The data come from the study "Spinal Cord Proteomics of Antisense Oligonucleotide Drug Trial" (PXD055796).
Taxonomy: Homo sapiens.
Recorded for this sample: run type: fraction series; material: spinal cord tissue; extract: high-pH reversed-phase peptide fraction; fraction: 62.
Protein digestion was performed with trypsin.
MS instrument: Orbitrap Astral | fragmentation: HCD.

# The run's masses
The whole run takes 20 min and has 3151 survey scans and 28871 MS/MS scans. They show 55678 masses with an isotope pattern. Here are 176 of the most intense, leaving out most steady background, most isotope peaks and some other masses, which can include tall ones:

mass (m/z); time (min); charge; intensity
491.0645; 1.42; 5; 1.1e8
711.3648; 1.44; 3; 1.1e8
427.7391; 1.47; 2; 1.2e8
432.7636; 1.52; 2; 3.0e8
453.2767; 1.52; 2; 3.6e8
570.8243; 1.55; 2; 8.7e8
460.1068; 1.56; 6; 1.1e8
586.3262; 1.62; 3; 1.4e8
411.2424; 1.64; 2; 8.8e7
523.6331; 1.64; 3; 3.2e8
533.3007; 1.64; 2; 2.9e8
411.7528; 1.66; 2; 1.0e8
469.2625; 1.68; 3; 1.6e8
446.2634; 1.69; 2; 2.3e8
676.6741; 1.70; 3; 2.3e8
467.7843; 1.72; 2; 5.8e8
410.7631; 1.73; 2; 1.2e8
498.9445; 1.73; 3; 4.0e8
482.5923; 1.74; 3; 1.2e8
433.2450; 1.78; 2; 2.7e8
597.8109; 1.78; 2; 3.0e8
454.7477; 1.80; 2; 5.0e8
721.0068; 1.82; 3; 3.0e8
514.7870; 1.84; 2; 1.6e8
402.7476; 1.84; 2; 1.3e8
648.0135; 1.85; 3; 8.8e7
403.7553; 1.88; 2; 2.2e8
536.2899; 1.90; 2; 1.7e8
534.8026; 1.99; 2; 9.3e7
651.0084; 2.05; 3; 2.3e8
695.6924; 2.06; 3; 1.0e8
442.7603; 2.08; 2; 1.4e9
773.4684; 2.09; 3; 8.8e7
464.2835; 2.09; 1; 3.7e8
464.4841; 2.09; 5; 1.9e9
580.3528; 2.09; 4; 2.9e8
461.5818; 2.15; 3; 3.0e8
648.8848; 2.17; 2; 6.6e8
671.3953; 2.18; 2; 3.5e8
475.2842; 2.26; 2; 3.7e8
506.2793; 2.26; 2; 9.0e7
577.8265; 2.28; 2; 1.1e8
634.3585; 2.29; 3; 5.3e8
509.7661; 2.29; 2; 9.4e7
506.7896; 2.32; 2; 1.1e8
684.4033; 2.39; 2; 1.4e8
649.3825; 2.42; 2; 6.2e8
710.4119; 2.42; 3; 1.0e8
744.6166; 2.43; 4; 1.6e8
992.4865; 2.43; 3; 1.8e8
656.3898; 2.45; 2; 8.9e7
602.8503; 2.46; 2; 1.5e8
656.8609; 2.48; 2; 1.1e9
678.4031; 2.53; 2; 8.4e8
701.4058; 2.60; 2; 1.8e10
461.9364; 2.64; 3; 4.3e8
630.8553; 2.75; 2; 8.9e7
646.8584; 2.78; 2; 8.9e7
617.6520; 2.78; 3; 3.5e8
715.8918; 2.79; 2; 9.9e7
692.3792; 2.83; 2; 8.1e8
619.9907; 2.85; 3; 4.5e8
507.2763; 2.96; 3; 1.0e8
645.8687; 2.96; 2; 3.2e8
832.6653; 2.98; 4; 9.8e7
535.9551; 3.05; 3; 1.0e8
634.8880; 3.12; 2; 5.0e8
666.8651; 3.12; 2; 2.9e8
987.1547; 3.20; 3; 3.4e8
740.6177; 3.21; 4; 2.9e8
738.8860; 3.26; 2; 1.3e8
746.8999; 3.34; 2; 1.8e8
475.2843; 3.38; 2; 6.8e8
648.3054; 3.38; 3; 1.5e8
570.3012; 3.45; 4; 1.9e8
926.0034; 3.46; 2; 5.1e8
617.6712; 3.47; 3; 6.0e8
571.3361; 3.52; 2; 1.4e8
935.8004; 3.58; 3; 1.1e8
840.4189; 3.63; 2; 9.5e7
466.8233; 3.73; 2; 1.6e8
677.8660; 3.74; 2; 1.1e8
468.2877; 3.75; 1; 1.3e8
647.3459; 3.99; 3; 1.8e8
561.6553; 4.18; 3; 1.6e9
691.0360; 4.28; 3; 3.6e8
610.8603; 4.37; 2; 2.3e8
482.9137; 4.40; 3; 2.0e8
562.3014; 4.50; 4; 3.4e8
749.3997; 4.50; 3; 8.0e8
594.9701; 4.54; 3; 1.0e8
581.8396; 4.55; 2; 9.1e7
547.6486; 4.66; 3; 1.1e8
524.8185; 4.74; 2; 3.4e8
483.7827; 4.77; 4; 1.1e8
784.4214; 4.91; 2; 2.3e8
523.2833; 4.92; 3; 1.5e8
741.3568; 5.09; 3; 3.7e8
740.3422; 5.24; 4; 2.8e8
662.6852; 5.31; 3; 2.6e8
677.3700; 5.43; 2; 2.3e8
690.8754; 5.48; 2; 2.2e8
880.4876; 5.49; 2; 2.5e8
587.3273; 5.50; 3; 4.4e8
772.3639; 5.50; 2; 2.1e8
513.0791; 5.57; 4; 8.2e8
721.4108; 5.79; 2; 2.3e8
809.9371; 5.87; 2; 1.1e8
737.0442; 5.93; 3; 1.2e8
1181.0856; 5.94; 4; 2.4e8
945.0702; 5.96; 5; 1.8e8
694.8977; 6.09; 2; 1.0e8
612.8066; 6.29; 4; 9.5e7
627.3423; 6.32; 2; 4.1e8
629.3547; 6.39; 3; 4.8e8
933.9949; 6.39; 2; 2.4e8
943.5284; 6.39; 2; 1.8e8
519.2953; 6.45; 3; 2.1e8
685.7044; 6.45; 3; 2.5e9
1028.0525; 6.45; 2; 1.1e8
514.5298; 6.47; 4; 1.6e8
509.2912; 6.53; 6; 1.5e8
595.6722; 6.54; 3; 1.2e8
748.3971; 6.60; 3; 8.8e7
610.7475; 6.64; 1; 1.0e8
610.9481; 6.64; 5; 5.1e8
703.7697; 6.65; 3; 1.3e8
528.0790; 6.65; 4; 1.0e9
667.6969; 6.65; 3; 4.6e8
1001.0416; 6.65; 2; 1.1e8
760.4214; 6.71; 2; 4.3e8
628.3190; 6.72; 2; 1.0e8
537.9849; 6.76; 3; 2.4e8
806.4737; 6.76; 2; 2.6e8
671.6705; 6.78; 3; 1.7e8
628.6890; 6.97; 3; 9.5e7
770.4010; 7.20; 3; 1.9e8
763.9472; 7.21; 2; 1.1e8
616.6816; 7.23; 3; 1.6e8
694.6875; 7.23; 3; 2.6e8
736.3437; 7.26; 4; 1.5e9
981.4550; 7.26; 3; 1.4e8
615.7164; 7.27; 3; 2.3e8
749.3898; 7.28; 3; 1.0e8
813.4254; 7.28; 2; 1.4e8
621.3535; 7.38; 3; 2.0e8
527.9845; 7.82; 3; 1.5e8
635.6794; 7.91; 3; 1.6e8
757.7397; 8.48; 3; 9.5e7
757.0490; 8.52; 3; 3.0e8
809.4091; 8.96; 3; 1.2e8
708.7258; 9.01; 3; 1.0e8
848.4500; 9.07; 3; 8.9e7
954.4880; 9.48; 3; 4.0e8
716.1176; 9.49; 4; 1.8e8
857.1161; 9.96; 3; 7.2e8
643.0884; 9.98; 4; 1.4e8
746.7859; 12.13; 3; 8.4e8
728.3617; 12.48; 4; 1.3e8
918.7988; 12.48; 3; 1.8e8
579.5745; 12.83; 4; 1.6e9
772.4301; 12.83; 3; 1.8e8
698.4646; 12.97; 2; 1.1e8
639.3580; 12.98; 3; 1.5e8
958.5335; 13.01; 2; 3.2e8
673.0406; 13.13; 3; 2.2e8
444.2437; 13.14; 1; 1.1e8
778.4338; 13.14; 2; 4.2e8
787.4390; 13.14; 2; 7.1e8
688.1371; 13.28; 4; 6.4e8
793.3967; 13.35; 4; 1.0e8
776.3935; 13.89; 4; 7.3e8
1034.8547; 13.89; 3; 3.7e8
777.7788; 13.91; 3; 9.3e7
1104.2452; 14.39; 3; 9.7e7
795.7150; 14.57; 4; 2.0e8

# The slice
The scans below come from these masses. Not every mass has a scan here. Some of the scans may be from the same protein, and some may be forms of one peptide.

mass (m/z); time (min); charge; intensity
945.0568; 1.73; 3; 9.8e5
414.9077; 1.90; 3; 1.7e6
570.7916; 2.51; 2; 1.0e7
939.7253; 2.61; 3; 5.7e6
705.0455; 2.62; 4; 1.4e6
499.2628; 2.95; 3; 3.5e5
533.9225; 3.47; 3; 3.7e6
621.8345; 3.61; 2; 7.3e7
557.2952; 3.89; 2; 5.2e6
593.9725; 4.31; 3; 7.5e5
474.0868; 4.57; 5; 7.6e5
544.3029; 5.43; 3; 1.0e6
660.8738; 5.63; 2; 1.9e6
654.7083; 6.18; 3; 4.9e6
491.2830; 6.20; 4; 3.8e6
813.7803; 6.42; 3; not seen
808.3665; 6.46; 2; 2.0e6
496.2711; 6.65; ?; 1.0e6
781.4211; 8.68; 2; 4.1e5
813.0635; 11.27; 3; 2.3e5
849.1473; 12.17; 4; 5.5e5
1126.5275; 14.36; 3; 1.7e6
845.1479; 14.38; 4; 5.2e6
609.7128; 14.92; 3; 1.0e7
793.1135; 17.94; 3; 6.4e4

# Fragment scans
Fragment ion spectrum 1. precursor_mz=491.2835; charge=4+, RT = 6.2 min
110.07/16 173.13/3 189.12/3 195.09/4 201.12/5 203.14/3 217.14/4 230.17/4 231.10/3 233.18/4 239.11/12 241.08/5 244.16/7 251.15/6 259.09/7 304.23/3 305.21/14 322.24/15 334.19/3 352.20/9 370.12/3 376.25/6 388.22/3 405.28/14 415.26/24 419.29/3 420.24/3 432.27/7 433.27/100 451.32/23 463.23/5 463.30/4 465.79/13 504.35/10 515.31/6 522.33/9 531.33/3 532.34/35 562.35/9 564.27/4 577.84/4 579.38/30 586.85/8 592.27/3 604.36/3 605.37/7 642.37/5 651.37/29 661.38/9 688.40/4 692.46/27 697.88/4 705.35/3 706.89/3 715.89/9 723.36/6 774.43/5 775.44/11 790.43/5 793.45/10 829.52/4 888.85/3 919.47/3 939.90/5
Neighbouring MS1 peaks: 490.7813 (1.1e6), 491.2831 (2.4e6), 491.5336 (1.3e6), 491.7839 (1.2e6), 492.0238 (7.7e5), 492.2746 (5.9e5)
First choice: [TMTpro]-QVEEELTHLQK[TMTpro] (almost certain, 99%)
From: Isoform 2 of Tropomyosin alpha-4 chain (TPM4, P67936-2)
Ion assignments: 451.32 is y1+ | 579.38 is y2+ | 692.46 is y3+ | 829.52 is y4+ | 415.26 is y4++ | 465.79 is y5++ | 522.33 is y6++ | 586.85 is y7++ | 651.37 is y8++ | 715.89 is y9++ | 433.27 is b1+ | 532.34 is b2+ | 661.38 is b3+ | 790.43 is b4+ | 919.47 is b5+ | 562.35 is y2-NH3+ | 577.84 is y7-H2O++ | 642.37 is y8-H2O++ | 706.89 is y9-H2O++ | 515.31 is b2-NH3+ | 405.28 is a1+ | 504.35 is a2+ | 231.10 is internal-EE-CO | 239.11 is internal-TH | 241.08 is internal-EE-H2O | 251.15 is internal-HL | 259.09 is internal-EE | 334.19 is internal-LTH-H2O | 352.20 is internal-LTH | 110.07 is Imm-H | 305.21 is tag ion

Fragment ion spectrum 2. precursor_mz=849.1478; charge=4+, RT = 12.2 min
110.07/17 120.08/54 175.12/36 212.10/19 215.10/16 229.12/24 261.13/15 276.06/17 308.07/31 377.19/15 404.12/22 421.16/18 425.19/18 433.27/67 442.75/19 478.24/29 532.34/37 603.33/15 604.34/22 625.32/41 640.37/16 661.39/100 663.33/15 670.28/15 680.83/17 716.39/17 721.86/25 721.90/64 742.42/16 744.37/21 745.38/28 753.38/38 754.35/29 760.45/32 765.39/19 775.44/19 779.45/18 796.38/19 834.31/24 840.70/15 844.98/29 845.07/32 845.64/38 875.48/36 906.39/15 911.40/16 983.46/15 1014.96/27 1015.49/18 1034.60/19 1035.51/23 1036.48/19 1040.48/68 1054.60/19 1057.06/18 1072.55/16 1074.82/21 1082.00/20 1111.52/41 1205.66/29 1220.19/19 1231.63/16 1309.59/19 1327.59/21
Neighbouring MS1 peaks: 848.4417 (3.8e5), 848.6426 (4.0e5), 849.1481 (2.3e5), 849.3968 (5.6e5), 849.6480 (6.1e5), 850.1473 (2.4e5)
First choice: [TMTpro]-QVEVDC[Carbamidomethyl]QQC[Carbamidomethyl]M[Oxidation]LEILDTAGTEQFTAMR (almost certain, 99%)
From: Ras-related protein Rap-1A (RAP1A, P62834)
Ion assignments: 175.12 is y1+ | 377.19 is y3+ | 478.24 is y4+ | 625.32 is y5+ | 753.38 is y6+ | 983.46 is y8+ | 1040.48 is y9+ | 1111.52 is y10+ | 1327.59 is y12+ | 433.27 is b1+ | 532.34 is b2+ | 661.39 is b3+ | 760.45 is b4+ | 875.48 is b5+ | 1035.51 is b6+ | 1309.59 is y12-H2O+ | 215.10 is internal-VD | 229.12 is internal-VE | 261.13 is internal-M[Oxidation]L | 276.06 is internal-DC[Carbamidomethyl] | 308.07 is internal-C[Carbamidomethyl]M[Oxidation] | 404.12 is internal-DC[Carbamidomethyl]Q | 421.16 is internal-C[Carbamidomethyl]M[Oxidation]L | 120.08 is Imm-F

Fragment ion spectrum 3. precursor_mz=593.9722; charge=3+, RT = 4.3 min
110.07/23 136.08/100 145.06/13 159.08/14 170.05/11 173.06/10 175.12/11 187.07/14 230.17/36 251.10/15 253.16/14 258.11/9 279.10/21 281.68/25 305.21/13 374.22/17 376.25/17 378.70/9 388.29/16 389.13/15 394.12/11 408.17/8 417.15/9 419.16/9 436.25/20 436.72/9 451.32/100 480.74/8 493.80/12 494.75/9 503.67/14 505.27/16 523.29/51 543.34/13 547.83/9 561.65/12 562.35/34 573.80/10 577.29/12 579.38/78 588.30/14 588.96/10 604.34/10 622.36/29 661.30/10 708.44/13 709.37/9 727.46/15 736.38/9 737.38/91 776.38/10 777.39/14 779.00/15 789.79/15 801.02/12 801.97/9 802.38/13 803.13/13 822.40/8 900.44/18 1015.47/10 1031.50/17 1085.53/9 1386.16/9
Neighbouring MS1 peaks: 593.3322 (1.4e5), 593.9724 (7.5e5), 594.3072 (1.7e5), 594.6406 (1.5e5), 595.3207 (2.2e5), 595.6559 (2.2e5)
First choice: [TMTpro]-MSVDYN[Deamidated]GEQK[TMTpro] (highly likely, 90%)
From: Inactive phospholipase C-like protein 1 (PLCL1, Q15111)
Ion assignments: 451.32 is y1+ | 579.38 is y2+ | 436.25 is b1+ | 523.29 is b2+ | 622.36 is b3+ | 737.38 is b4+ | 900.44 is b5+ | 1015.47 is b6+ | 562.35 is y2-NH3+ | 281.68 is y2-NH3++ | 374.22 is y4-H2O++ | 505.27 is b2-H2O+ | 604.34 is b3-H2O+ | 588.30 is precursor-NH3+++ | 145.06 is internal-N[Deamidated]G-CO | 159.08 is internal-GE-CO | 173.06 is internal-N[Deamidated]G | 187.07 is internal-GE | 251.10 is internal-DY-CO | 258.11 is internal-EQ | 279.10 is internal-DY | 394.12 is internal-DYN[Deamidated] | 136.08 is Imm-Y | 305.21 is tag ion

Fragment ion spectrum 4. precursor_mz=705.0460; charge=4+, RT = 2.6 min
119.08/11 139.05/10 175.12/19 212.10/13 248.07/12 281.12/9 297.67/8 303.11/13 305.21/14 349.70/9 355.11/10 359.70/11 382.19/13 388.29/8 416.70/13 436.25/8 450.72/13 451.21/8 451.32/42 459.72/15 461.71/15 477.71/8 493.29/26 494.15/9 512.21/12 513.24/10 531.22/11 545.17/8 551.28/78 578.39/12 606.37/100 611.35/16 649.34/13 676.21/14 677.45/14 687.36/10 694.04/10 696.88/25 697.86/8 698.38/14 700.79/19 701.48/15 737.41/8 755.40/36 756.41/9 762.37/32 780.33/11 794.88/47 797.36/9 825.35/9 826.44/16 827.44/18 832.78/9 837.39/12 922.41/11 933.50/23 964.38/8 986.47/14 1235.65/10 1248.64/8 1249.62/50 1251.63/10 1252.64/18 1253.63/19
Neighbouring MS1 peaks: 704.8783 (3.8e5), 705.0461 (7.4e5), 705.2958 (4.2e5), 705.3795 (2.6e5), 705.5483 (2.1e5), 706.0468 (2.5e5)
First choice: [TMTpro]-MDPNC[Carbamidomethyl]SC[Carbamidomethyl]AAGDSC[Carbamidomethyl]TC[Carbamidomethyl]AGSC[Carbamidomethyl]K[TMTpro] (almost certain, 99%)
From: Metallothionein-2 (MT2A, P02795)
Ion assignments: 451.32 is y1+ | 611.35 is y2+ | 698.38 is y3+ | 349.70 is y3++ | 755.40 is y4+ | 826.44 is y5+ | 986.47 is y6+ | 436.25 is b1+ | 551.28 is b2+ | 762.37 is b4+ | 922.41 is b5+ | 297.67 is y2-NH3++ | 780.33 is y12-H2O++ | 700.79 is precursor-NH3++++ | 303.11 is internal-C[Carbamidomethyl]AA | 305.21 is tag ion

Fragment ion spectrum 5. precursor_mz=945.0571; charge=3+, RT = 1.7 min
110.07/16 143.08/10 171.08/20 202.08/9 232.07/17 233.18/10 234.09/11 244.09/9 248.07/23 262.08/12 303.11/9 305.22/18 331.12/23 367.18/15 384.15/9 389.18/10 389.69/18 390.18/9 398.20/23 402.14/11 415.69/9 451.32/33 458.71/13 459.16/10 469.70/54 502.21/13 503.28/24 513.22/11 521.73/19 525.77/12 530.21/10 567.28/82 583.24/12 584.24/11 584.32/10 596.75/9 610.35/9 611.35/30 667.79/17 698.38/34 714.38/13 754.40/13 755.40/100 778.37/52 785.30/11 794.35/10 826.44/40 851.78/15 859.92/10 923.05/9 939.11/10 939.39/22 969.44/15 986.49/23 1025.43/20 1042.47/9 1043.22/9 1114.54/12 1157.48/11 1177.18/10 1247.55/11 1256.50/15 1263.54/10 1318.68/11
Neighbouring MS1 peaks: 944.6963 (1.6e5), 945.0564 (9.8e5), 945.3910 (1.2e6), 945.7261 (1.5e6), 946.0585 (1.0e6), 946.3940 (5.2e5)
Against scan 4, this peptide measures about 15.99 Da heavier. Shared peaks include that scan's y1+, y2+, y3+, y4+, y5+ and y6+. Moved by the same mass: scan 4's b2+ to 567.28, b4+ to 778.37.
First choice: [TMTpro]-M[Oxidation]DPNC[Carbamidomethyl]SC[Carbamidomethyl]AAGDSC[Carbamidomethyl]TC[Carbamidomethyl]AGSC[Carbamidomethyl]K[TMTpro] (almost certain, 99%)
From: Metallothionein-2 (MT2A, P02795)
Ion assignments: 451.32 is y1+ | 611.35 is y2+ | 698.38 is y3+ | 755.40 is y4+ | 826.44 is y5+ | 986.49 is y6+ | 1247.55 is y8+ | 667.79 is y9++ | 567.28 is b2+ | 778.37 is b4+ | 1025.43 is b6+ | 1256.50 is b8+ | 969.44 is y6-NH3+ | 503.28 is b2-CH4SO+ | 1263.54 is b9-CH4SO+ | 939.39 is precursor-NH3+++ | 143.08 is internal-AA | 232.07 is internal-C[Carbamidomethyl]A | 234.09 is internal-C[Carbamidomethyl]T-CO | 244.09 is internal-AGD | 248.07 is internal-C[Carbamidomethyl]S | 262.08 is internal-C[Carbamidomethyl]T | 303.11 is internal-C[Carbamidomethyl]AA | 331.12 is internal-AGDS | 459.16 is internal-PNC[Carbamidomethyl]S | 305.22 is tag ion

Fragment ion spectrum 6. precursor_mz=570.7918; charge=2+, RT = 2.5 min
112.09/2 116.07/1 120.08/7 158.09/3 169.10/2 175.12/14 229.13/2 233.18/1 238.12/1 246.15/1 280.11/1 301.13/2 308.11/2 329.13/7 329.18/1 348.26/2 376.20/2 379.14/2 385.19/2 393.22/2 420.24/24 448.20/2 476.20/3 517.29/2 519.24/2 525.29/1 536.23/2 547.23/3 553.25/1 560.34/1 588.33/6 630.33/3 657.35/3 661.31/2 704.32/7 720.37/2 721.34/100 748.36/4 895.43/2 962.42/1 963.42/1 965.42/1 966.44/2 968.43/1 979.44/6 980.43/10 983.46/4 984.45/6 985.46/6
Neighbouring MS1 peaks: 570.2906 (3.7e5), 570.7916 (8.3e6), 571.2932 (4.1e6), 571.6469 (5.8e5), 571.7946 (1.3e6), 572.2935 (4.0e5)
First choice: [TMTpro]-DPAC[Carbamidomethyl]FAR (almost certain, 99%)
From: Somatomedin-B and thrombospondin type-1 domain-containing protein (SBSPON, Q8IVN8)
Ion assignments: 175.12 is y1+ | 246.15 is y2+ | 393.22 is y3+ | 553.25 is y4+ | 721.34 is y6+ | 420.24 is b1+ | 517.29 is b2+ | 588.33 is b3+ | 748.36 is b4+ | 895.43 is b5+ | 158.09 is y1-NH3+ | 229.13 is y2-NH3+ | 376.20 is y3-NH3+ | 536.23 is y4-NH3+ | 704.32 is y6-NH3+ | 560.34 is a3+ | 720.37 is a4+ | 169.10 is internal-PA | 280.11 is internal-C[Carbamidomethyl]F-CO | 308.11 is internal-C[Carbamidomethyl]F | 329.13 is internal-PAC[Carbamidomethyl] | 379.14 is internal-AC[Carbamidomethyl]F | 476.20 is internal-PAC[Carbamidomethyl]F | 547.23 is internal-PAC[Carbamidomethyl]FA | 112.09 is Imm-R-NH3 | 120.08 is Imm-F

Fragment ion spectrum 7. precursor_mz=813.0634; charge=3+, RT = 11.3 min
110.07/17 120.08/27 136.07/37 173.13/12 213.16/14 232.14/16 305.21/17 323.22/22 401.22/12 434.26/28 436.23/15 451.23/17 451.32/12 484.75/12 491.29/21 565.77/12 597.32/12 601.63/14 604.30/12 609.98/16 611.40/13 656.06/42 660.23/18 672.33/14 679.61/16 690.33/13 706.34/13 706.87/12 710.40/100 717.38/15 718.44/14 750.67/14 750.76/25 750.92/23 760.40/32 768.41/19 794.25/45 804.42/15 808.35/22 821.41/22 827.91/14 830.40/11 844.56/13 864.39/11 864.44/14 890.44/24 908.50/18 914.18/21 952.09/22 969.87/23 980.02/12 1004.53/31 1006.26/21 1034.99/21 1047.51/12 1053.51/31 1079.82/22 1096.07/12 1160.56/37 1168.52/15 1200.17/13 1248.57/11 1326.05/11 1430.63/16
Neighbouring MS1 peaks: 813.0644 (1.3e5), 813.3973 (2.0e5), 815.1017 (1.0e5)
First choice: [TMTpro]-EYIPTVFDN[Deamidated]YSAQSAVDGR (almost certain, 98%)
From: Rho-related GTP-binding protein RhoG (RHOG, P84095)
Ion assignments: 232.14 is y2+ | 604.30 is y6+ | 890.44 is y9+ | 1053.51 is y10+ | 1168.52 is y11+ | 1430.63 is y13+ | 864.39 is y16++ | 434.26 is b1+ | 597.32 is b2+ | 710.40 is b3+ | 908.50 is b5+ | 120.08 is Imm-F | 136.07 is Imm-Y | 305.21 is tag ion

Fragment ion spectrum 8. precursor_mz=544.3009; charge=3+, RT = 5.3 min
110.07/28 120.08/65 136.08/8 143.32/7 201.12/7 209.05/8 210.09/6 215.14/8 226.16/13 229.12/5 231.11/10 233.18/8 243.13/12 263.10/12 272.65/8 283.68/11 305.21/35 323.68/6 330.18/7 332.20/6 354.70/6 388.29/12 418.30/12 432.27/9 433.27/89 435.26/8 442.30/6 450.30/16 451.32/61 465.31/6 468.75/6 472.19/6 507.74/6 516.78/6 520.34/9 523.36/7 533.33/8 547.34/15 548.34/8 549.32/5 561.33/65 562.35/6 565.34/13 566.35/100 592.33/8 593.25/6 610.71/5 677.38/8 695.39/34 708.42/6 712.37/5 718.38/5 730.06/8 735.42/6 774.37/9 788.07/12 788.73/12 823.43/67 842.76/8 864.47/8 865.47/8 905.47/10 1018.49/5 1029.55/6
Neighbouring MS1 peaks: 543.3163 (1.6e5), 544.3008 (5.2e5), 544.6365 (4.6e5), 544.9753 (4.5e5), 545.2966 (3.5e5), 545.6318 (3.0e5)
First choice: unknown

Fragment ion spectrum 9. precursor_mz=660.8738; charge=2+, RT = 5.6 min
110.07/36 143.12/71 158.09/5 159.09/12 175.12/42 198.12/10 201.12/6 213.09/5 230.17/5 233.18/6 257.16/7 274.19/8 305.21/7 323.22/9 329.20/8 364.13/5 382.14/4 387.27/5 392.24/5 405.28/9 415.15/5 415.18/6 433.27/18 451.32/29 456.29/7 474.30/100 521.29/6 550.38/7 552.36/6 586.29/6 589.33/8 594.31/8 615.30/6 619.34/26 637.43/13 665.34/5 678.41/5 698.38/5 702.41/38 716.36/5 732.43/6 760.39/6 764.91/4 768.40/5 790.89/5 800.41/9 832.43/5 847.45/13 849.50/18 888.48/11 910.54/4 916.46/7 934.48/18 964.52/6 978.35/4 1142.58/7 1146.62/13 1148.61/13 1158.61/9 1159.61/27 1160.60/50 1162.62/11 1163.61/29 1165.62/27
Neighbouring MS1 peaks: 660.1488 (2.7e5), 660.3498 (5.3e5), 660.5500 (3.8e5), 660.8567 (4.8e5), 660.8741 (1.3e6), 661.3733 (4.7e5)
First choice: [TMTpro]-QADLDSLVR (almost certain, 99%)
From: L-xylulose reductase (DCXR, Q7Z4W1)
Ion assignments: 175.12 is y1+ | 274.19 is y2+ | 387.27 is y3+ | 474.30 is y4+ | 589.33 is y5+ | 702.41 is y6+ | 888.48 is y8+ | 433.27 is b1+ | 619.34 is b3+ | 732.43 is b4+ | 847.45 is b5+ | 934.48 is b6+ | 1146.62 is b8+ | 158.09 is y1-NH3+ | 257.16 is y2-NH3+ | 456.29 is y4-H2O+ | 800.41 is y7-NH3+ | 916.46 is b6-H2O+ | 405.28 is a1+ | 415.18 is internal-ADLD | 305.21 is tag ion

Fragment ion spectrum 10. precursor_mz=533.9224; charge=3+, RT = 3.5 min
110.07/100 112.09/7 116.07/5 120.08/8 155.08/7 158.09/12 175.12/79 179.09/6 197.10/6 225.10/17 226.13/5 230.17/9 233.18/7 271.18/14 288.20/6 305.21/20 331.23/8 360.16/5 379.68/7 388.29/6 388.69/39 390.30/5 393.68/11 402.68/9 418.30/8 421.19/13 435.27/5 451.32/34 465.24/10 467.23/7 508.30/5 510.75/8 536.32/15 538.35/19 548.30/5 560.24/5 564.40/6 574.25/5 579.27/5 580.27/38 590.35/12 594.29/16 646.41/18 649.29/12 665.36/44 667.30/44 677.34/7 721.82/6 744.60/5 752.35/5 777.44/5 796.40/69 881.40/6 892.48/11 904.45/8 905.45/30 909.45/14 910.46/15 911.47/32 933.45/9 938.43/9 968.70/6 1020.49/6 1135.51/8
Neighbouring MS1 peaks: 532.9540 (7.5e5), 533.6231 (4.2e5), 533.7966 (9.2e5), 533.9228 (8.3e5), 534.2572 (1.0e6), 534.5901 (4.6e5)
First choice: [TMTpro]-C[Carbamidomethyl]DSHMETFLR (almost certain, 99%)
From: Proline dehydrogenase 1, mitochondrial (PRODH, O43272)
Ion assignments: 175.12 is y1+ | 288.20 is y2+ | 435.27 is y3+ | 536.32 is y4+ | 665.36 is y5+ | 796.40 is y6+ | 933.45 is y7+ | 467.23 is y7++ | 1020.49 is y8+ | 1135.51 is y9+ | 465.24 is b1+ | 580.27 is b2+ | 667.30 is b3+ | 402.68 is b4++ | 158.09 is y1-NH3+ | 271.18 is y2-NH3+ | 649.29 is b3-H2O+ | 393.68 is b4-H2O++ | 197.10 is internal-SH-CO | 225.10 is internal-SH | 110.07 is Imm-H | 112.09 is Imm-R-NH3 | 120.08 is Imm-F | 305.21 is tag ion

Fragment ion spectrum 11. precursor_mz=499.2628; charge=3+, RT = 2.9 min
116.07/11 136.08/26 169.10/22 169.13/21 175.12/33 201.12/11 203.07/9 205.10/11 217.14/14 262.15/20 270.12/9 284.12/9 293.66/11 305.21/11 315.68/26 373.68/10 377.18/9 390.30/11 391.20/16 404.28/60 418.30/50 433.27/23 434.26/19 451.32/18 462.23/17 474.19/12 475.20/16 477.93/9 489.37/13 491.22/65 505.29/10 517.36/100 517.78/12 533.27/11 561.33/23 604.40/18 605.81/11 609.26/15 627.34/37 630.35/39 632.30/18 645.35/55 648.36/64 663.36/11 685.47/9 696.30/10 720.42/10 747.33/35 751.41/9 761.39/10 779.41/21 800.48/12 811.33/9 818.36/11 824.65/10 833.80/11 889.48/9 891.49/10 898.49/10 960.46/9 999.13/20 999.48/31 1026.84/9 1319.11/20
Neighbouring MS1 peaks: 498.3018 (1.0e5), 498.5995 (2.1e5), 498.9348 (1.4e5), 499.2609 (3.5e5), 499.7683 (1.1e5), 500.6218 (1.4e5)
First choice: [TMTpro]-VLPAN[Deamidated]SM[Oxidation]AESR (highly likely, 90%)
From: Plasma membrane calcium-transporting ATPase 4 (ATP2B4, P23634)
Ion assignments: 175.12 is y1+ | 262.15 is y2+ | 391.20 is y3+ | 462.23 is y4+ | 609.26 is y5+ | 696.30 is y6+ | 811.33 is y7+ | 404.28 is b1+ | 517.36 is b2+ | 685.47 is b4+ | 800.48 is b5+ | 632.30 is y6-CH4SO+ | 747.33 is y7-CH4SO+ | 818.36 is y8-CH4SO+ | 489.37 is a2+ | 477.93 is precursor-CH4SO+++ | 284.12 is internal-PAN[Deamidated] | 305.21 is tag ion

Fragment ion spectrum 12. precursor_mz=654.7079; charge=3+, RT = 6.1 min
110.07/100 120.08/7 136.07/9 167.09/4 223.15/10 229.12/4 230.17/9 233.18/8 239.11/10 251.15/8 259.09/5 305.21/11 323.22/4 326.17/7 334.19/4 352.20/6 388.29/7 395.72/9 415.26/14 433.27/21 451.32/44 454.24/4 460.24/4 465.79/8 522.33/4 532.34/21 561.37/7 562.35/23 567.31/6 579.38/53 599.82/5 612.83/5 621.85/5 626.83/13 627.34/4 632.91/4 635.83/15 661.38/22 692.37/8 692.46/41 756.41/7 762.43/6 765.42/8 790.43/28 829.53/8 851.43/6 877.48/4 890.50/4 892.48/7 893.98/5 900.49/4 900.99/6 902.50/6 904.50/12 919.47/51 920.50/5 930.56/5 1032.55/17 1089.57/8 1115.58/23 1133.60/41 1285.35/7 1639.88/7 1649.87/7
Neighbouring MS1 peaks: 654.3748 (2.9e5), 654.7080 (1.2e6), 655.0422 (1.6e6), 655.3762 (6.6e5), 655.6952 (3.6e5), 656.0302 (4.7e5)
The same neutral mass as scan 1, at another charge and at about the same time. Shared peaks include scan 1's b4+, b5+, y1+, y2+, y3+, y4++, y5++ and y6++.
First choice: [TMTpro]-QVEEELTHLQK[TMTpro] (almost certain, 99%)
From: Isoform 2 of Tropomyosin alpha-4 chain (TPM4, P67936-2)
Ion assignments: 451.32 is y1+ | 579.38 is y2+ | 692.46 is y3+ | 415.26 is y4++ | 930.56 is y5+ | 465.79 is y5++ | 522.33 is y6++ | 765.42 is y10++ | 433.27 is b1+ | 532.34 is b2+ | 661.38 is b3+ | 790.43 is b4+ | 919.47 is b5+ | 1032.55 is b6+ | 1133.60 is b7+ | 635.83 is b8++ | 692.37 is b9++ | 562.35 is y2-NH3+ | 1115.58 is b7-H2O+ | 626.83 is b8-H2O++ | 762.43 is a4+ | 223.15 is internal-HL-CO | 229.12 is internal-VE | 239.11 is internal-TH | 251.15 is internal-HL | 259.09 is internal-EE | 334.19 is internal-LTH-H2O | 352.20 is internal-LTH | 110.07 is Imm-H | 305.21 is tag ion

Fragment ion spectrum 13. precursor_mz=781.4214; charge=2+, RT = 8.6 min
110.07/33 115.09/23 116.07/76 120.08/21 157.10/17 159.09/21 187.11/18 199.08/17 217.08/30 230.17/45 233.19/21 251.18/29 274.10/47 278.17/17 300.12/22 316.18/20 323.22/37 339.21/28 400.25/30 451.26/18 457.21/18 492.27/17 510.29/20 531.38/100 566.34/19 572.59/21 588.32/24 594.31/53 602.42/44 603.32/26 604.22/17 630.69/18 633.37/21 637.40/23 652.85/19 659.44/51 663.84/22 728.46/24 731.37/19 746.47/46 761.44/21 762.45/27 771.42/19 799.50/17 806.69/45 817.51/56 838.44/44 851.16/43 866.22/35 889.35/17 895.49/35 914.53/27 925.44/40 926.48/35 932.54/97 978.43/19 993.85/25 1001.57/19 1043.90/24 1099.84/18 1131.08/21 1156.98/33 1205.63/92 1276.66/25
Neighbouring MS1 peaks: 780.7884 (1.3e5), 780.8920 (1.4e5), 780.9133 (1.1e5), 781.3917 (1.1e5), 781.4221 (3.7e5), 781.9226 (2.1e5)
First choice: [TMTpro]-ILAGSADSEGVAAP (almost certain, 99%)
From: ProSAAS (PCSK1N, Q9UHG2)
Ion assignments: 116.07 is y1+ | 187.11 is y2+ | 531.38 is b2+ | 602.42 is b3+ | 659.44 is b4+ | 746.47 is b5+ | 817.51 is b6+ | 932.54 is b7+ | 1205.63 is b10+ | 728.46 is b5-H2O+ | 799.50 is b6-H2O+ | 914.53 is b7-H2O+ | 1001.57 is b8-H2O+ | 274.10 is internal-SAD

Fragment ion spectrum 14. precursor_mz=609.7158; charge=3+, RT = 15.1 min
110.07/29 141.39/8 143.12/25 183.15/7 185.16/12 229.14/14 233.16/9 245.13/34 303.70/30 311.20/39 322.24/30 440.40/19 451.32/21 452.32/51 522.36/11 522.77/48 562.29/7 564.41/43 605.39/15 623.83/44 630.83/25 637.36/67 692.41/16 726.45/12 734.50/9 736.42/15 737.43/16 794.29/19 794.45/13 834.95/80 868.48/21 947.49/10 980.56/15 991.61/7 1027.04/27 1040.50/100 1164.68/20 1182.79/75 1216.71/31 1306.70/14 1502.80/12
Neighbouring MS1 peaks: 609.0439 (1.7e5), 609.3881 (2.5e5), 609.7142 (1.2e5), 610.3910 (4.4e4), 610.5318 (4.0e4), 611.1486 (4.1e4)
First choice: [TMTpro]-ANFVPFIAVLK[TMTpro] (almost certain, 99%)
From: AFG1-like ATPase (AFG1L, Q8WV93)
Ion assignments: 451.32 is y1+ | 564.41 is y2+ | 734.50 is y4+ | 726.45 is y10++ | 637.36 is b3+ | 736.42 is b4+ | 980.56 is b6+ | 1164.68 is b8+

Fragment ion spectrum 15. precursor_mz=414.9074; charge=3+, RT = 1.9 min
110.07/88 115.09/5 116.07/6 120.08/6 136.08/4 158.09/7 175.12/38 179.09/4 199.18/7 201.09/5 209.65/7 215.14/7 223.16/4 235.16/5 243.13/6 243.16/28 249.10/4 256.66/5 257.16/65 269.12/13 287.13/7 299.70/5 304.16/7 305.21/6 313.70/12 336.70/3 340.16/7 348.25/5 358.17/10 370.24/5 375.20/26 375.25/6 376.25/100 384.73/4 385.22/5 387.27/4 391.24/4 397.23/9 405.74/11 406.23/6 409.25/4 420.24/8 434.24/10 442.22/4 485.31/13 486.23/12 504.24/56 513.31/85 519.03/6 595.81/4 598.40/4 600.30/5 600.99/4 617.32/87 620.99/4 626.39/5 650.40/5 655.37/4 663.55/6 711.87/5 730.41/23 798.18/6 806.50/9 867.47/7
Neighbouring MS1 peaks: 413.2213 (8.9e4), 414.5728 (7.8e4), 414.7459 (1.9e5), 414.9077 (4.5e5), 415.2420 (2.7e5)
First choice: [TMTpro]-AHLLEAER (almost certain, 99%)
From: ProSAAS (PCSK1N, Q9UHG2)
Ion assignments: 175.12 is y1+ | 304.16 is y2+ | 375.20 is y3+ | 504.24 is y4+ | 617.32 is y5+ | 730.41 is y6+ | 867.47 is y7+ | 434.24 is y7++ | 376.25 is b1+ | 513.31 is b2+ | 257.16 is b2++ | 626.39 is b3+ | 313.70 is b3++ | 370.24 is b4++ | 158.09 is y1-NH3+ | 287.13 is y2-NH3+ | 358.17 is y3-NH3+ | 486.23 is y4-H2O+ | 600.30 is y5-NH3+ | 348.25 is a1+ | 485.31 is a2+ | 598.40 is a3+ | 201.09 is internal-EA | 215.14 is internal-LE-CO | 243.13 is internal-LE | 110.07 is Imm-H | 305.21 is tag ion

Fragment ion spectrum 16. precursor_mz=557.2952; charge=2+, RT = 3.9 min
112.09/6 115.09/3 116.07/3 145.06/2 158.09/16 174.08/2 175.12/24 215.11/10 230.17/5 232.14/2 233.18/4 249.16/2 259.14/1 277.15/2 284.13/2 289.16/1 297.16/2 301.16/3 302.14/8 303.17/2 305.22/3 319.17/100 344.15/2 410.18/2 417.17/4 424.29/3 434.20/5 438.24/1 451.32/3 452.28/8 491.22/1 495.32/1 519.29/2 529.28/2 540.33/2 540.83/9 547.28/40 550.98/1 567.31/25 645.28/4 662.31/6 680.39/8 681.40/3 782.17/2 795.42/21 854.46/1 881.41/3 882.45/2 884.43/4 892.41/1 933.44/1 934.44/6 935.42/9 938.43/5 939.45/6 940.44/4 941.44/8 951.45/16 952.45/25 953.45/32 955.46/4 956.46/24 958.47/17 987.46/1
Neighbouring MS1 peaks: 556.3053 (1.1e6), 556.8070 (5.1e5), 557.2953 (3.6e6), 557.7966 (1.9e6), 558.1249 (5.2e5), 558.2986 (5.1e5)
First choice: [TMTpro]-FDIDSGR (almost certain, 99%)
From: Plasma membrane calcium-transporting ATPase 4 (ATP2B4, P23634) (or a close relative)
Ion assignments: 175.12 is y1+ | 232.14 is y2+ | 319.17 is y3+ | 434.20 is y4+ | 547.28 is y5+ | 662.31 is y6+ | 452.28 is b1+ | 567.31 is b2+ | 680.39 is b3+ | 795.42 is b4+ | 882.45 is b5+ | 158.09 is y1-NH3+ | 215.11 is y2-NH3+ | 301.16 is y3-H2O+ | 302.14 is y3-NH3+ | 417.17 is y4-NH3+ | 529.28 is y5-H2O+ | 645.28 is y6-NH3+ | 424.29 is a1+ | 854.46 is a5+ | 145.06 is internal-SG | 344.15 is internal-DID | 112.09 is Imm-R-NH3 | 305.22 is tag ion

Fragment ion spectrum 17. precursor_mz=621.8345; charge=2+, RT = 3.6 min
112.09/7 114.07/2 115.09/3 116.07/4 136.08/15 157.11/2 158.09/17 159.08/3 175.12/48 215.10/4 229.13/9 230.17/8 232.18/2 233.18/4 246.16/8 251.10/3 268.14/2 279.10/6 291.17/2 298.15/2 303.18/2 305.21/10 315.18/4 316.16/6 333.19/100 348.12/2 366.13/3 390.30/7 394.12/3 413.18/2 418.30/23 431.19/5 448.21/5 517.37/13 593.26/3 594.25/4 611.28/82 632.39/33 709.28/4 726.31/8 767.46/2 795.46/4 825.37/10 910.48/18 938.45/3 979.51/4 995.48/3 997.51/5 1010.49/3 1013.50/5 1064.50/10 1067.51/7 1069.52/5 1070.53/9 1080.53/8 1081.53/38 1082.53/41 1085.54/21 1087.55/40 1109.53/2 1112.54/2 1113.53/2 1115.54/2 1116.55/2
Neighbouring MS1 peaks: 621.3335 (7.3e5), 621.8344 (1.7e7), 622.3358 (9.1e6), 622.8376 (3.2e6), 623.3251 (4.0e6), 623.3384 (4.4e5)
First choice: [TMTpro]-LVDYDSAR (almost certain, 99%)
From: Amphiphysin (AMPH, P49418) (or a close relative)
Ion assignments: 175.12 is y1+ | 246.16 is y2+ | 333.19 is y3+ | 448.21 is y4+ | 611.28 is y5+ | 726.31 is y6+ | 825.37 is y7+ | 418.30 is b1+ | 517.37 is b2+ | 632.39 is b3+ | 795.46 is b4+ | 910.48 is b5+ | 997.51 is b6+ | 157.11 is y1-H2O+ | 158.09 is y1-NH3+ | 229.13 is y2-NH3+ | 315.18 is y3-H2O+ | 316.16 is y3-NH3+ | 431.19 is y4-NH3+ | 593.26 is y5-H2O+ | 594.25 is y5-NH3+ | 709.28 is y6-NH3+ | 979.51 is b6-H2O+ | 390.30 is a1+ | 767.46 is a4+ | 159.08 is internal-SA | 215.10 is internal-VD | 251.10 is internal-DY-CO | 279.10 is internal-DY | 348.12 is internal-YDS-H2O | 366.13 is internal-YDS | 394.12 is internal-DYD | 112.09 is Imm-R-NH3 | 136.08 is Imm-Y | 305.21 is tag ion

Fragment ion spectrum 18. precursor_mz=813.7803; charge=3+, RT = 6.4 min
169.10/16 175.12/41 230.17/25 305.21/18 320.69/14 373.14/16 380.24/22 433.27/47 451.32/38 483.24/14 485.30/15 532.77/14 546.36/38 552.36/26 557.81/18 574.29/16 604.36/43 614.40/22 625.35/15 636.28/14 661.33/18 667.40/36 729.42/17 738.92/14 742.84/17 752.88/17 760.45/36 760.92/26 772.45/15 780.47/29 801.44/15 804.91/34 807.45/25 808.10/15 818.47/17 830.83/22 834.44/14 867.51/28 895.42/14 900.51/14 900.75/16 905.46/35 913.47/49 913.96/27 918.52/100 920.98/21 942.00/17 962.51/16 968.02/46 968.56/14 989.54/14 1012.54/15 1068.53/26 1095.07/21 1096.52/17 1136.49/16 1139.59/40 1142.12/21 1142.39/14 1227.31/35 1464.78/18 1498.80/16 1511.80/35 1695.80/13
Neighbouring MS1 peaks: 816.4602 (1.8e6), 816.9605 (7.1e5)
First choice: [TMTpro]-AEVPARPAPQEPYDVVLQR (almost certain, 99%)
From: Membrane-associated guanylate kinase, WW and PDZ domain-containing protein 3 (MAGI3, Q5TCQ9)
Ion assignments: 175.12 is y1+ | 614.40 is y5+ | 729.42 is y6+ | 989.54 is y8+ | 1511.80 is y13+ | 834.44 is y14++ | 968.02 is y17++ | 604.36 is b3+ | 772.45 is b5+ | 913.47 is b14++ | 1012.54 is b16++ | 808.10 is precursor-NH3+++ | 305.21 is tag ion

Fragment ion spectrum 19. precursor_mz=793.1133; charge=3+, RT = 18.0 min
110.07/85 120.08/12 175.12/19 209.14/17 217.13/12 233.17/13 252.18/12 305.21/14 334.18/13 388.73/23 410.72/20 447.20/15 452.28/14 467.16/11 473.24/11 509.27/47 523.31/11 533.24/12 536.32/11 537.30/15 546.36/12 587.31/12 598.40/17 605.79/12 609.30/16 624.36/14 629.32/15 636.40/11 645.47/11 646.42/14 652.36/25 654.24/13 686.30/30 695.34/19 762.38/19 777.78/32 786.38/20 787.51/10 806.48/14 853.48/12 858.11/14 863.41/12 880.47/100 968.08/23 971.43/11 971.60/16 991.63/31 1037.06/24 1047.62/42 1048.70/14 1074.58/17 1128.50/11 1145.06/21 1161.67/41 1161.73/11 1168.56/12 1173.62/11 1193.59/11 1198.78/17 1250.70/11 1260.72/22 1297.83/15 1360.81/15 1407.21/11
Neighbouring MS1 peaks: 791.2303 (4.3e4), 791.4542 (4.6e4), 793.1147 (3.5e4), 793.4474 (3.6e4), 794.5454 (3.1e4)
First choice: [TMTpro]-FAEVEHVVNAILFLLSDR selected as M+1 (almost certain, 99%)
From: L-xylulose reductase (DCXR, Q7Z4W1)
Ion assignments: 175.12 is y1+ | 1047.62 is y9+ | 1161.67 is y10+ | 1260.72 is y11+ | 452.28 is b1+ | 523.31 is b2+ | 652.36 is b3+ | 880.47 is b5+ | 509.27 is b6++ | 473.24 is y4-NH3+ | 624.36 is a3+ | 110.07 is Imm-H | 120.08 is Imm-F | 305.21 is tag ion

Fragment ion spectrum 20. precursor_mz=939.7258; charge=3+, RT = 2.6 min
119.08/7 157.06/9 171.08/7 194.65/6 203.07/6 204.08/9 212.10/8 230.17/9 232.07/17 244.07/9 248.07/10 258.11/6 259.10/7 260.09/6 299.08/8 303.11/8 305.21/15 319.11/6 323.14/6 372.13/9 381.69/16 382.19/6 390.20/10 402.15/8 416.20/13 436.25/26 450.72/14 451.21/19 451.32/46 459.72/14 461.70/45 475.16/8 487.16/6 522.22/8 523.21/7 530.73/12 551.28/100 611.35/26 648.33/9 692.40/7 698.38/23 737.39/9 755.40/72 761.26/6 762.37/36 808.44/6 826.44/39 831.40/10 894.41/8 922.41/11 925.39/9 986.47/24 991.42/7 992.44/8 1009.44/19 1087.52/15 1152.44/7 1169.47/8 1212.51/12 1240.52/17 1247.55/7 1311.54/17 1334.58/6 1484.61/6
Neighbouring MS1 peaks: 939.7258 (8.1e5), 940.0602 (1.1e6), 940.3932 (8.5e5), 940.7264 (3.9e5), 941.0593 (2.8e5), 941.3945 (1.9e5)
The same neutral mass as scan 4, in a different charge state and at about the same time. The peaks in common include that scan's b4+, b5+, y1+, y2+, y3+, y4+, y5+ and y6+.
First choice: [TMTpro]-MDPNC[Carbamidomethyl]SC[Carbamidomethyl]AAGDSC[Carbamidomethyl]TC[Carbamidomethyl]AGSC[Carbamidomethyl]K[TMTpro] (almost certain, 99%)
From: Metallothionein-2 (MT2A, P02795)
Ion assignments: 451.32 is y1+ | 611.35 is y2+ | 698.38 is y3+ | 755.40 is y4+ | 826.44 is y5+ | 986.47 is y6+ | 1087.52 is y7+ | 1247.55 is y8+ | 1334.58 is y9+ | 436.25 is b1+ | 551.28 is b2+ | 648.33 is b3+ | 762.37 is b4+ | 922.41 is b5+ | 1009.44 is b6+ | 1169.47 is b7+ | 1240.52 is b8+ | 1311.54 is b9+ | 737.39 is y4-H2O+ | 808.44 is y5-H2O+ | 991.42 is b6-H2O+ | 1152.44 is b7-NH3+ | 894.41 is a5+ | 1212.51 is a8+ | 203.07 is internal-DS | 204.08 is internal-C[Carbamidomethyl]A-CO | 212.10 is internal-PN | 232.07 is internal-C[Carbamidomethyl]A | 248.07 is internal-C[Carbamidomethyl]S | 260.09 is internal-GDS | 303.11 is internal-C[Carbamidomethyl]AA | 319.11 is internal-SC[Carbamidomethyl]A | 372.13 is internal-PNC[Carbamidomethyl] | 305.21 is tag ion

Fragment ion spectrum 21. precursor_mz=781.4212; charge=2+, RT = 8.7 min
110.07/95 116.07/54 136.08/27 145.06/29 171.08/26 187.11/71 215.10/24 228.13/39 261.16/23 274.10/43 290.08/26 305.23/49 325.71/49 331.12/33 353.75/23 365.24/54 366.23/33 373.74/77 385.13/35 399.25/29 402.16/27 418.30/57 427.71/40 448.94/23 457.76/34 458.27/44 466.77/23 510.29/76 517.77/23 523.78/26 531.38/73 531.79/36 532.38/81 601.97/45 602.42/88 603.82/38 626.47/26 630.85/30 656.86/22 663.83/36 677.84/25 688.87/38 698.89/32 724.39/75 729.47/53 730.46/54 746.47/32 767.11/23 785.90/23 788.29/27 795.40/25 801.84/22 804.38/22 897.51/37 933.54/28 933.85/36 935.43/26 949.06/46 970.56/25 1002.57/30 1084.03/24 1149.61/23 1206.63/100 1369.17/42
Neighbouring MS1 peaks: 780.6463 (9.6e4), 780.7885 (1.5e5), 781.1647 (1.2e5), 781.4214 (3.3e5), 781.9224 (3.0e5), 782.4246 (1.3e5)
Same precursor as scan 13 and at about the same time. Shared peaks include that scan's b2+, b3+, b5+, y1+ and y2+.
First choice: [TMTpro]-ILAGSADSEGVAAP (more likely than not, 75%) or something unlisted (less likely, 25%)
From: ProSAAS (PCSK1N, Q9UHG2), if the peptide is right
Ion assignments: 116.07 is y1+ | 187.11 is y2+ | 418.30 is b1+ | 531.38 is b2+ | 602.42 is b3+ | 746.47 is b5+

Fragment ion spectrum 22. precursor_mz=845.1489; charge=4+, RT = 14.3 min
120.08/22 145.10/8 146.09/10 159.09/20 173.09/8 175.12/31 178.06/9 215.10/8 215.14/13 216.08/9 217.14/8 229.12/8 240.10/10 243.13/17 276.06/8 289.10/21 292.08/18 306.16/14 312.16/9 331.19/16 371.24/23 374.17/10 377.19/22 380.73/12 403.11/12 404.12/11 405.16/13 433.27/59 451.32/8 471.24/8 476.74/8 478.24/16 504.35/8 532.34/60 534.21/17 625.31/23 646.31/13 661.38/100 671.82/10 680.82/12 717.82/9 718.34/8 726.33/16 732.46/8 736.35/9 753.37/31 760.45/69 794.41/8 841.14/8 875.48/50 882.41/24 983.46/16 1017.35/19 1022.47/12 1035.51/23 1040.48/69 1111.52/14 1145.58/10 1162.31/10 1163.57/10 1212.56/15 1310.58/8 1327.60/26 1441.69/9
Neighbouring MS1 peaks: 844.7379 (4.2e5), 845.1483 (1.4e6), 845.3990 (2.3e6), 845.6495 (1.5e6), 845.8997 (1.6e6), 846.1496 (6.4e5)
Compared with scan 2, the neutral mass is about 16.00 Da lighter. The peaks in common include that scan's y3+, y4+, y5+, y6+, y8+, y9+, y10+ and y12+.
First choice: [TMTpro]-QVEVDC[Carbamidomethyl]QQC[Carbamidomethyl]MLEILDTAGTEQFTAMR (almost certain, 99%)
From: Ras-related protein Rap-1A (RAP1A, P62834)
Ion assignments: 175.12 is y1+ | 306.16 is y2+ | 377.19 is y3+ | 478.24 is y4+ | 625.31 is y5+ | 753.37 is y6+ | 882.41 is y7+ | 983.46 is y8+ | 1040.48 is y9+ | 1111.52 is y10+ | 1212.56 is y11+ | 1327.60 is y12+ | 433.27 is b1+ | 532.34 is b2+ | 661.38 is b3+ | 760.45 is b4+ | 875.48 is b5+ | 1035.51 is b6+ | 1163.57 is b7+ | 736.35 is y6-NH3+ | 1022.47 is y9-H2O+ | 1310.58 is y12-NH3+ | 1145.58 is b7-H2O+ | 504.35 is a2+ | 145.10 is internal-TA-CO | 173.09 is internal-TA | 215.10 is internal-VD | 215.14 is internal-LE-CO | 229.12 is internal-VE | 243.13 is internal-LE | 276.06 is internal-DC[Carbamidomethyl] | 289.10 is internal-C[Carbamidomethyl]Q | 292.08 is internal-C[Carbamidomethyl]M | 374.17 is internal-MLE | 404.12 is internal-DC[Carbamidomethyl]Q | 405.16 is internal-C[Carbamidomethyl]ML | 471.24 is internal-EILD | 534.21 is internal-C[Carbamidomethyl]MLE | 120.08 is Imm-F

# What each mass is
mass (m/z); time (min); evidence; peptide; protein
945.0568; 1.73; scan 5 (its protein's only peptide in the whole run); [TMTpro]-M[Oxidation]DPNC[Carbamidomethyl]SC[Carbamidomethyl]AAGDSC[Carbamidomethyl]TC[Carbamidomethyl]AGSC[Carbamidomethyl]K[TMTpro]; MT2A (rests on one peptide)
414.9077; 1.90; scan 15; [TMTpro]-AHLLEAER; PCSK1N
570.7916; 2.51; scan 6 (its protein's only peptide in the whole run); [TMTpro]-DPAC[Carbamidomethyl]FAR; SBSPON (rests on one peptide)
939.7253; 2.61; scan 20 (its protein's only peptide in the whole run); [TMTpro]-MDPNC[Carbamidomethyl]SC[Carbamidomethyl]AAGDSC[Carbamidomethyl]TC[Carbamidomethyl]AGSC[Carbamidomethyl]K[TMTpro]; MT2A (rests on one peptide)
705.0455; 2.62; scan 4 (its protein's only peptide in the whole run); [TMTpro]-MDPNC[Carbamidomethyl]SC[Carbamidomethyl]AAGDSC[Carbamidomethyl]TC[Carbamidomethyl]AGSC[Carbamidomethyl]K[TMTpro]; MT2A (rests on one peptide)
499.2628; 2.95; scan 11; [TMTpro]-VLPAN[Deamidated]SM[Oxidation]AESR; ATP2B4
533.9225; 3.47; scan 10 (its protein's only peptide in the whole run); [TMTpro]-C[Carbamidomethyl]DSHMETFLR; PRODH (rests on one peptide)
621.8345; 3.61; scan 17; [TMTpro]-LVDYDSAR; AMPH (or a close relative)
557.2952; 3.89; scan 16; [TMTpro]-FDIDSGR; ATP2B4 (or a close relative)
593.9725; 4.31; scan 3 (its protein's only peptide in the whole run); [TMTpro]-MSVDYN[Deamidated]GEQK[TMTpro]; PLCL1 (rests on one peptide)
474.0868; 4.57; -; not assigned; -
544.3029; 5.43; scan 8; not assigned; -
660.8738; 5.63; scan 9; [TMTpro]-QADLDSLVR; DCXR
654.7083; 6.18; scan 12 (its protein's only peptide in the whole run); [TMTpro]-QVEEELTHLQK[TMTpro]; TPM4 (rests on one peptide)
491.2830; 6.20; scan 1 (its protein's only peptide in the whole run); [TMTpro]-QVEEELTHLQK[TMTpro]; TPM4 (rests on one peptide)
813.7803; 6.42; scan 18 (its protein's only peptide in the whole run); [TMTpro]-AEVPARPAPQEPYDVVLQR; MAGI3 (rests on one peptide)
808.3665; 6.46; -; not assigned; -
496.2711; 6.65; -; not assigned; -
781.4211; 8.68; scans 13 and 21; [TMTpro]-ILAGSADSEGVAAP; PCSK1N
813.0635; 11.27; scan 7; [TMTpro]-EYIPTVFDN[Deamidated]YSAQSAVDGR; RHOG
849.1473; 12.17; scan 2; [TMTpro]-QVEVDC[Carbamidomethyl]QQC[Carbamidomethyl]M[Oxidation]LEILDTAGTEQFTAMR; RAP1A
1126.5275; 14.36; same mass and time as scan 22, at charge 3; [TMTpro]-QVEVDC[Carbamidomethyl]QQC[Carbamidomethyl]MLEILDTAGTEQFTAMR; RAP1A
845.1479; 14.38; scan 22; [TMTpro]-QVEVDC[Carbamidomethyl]QQC[Carbamidomethyl]MLEILDTAGTEQFTAMR; RAP1A
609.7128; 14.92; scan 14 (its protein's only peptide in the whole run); [TMTpro]-ANFVPFIAVLK[TMTpro]; AFG1L (rests on one peptide)
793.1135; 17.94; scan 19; [TMTpro]-FAEVEHVVNAILFLLSDR selected as M+1; DCXR

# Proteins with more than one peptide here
- Scans 9 and 19: 2 peptides of L-xylulose reductase (DCXR, Q7Z4W1). These scans cover residues 41-49 and 209-226 of its 244 residues.
- Scans 11 and 16: 2 peptides of Plasma membrane calcium-transporting ATPase 4 (ATP2B4, P23634). These scans cover residues 8-18 and 942-948 of its 1241 residues. 1 of the peptides could also come from a close relative.
- Scans 13 and 15: 2 peptides of ProSAAS (PCSK1N, Q9UHG2). These scans cover residues 80-87 and 202-215 of its 260 residues. Scan 21 may belong here too.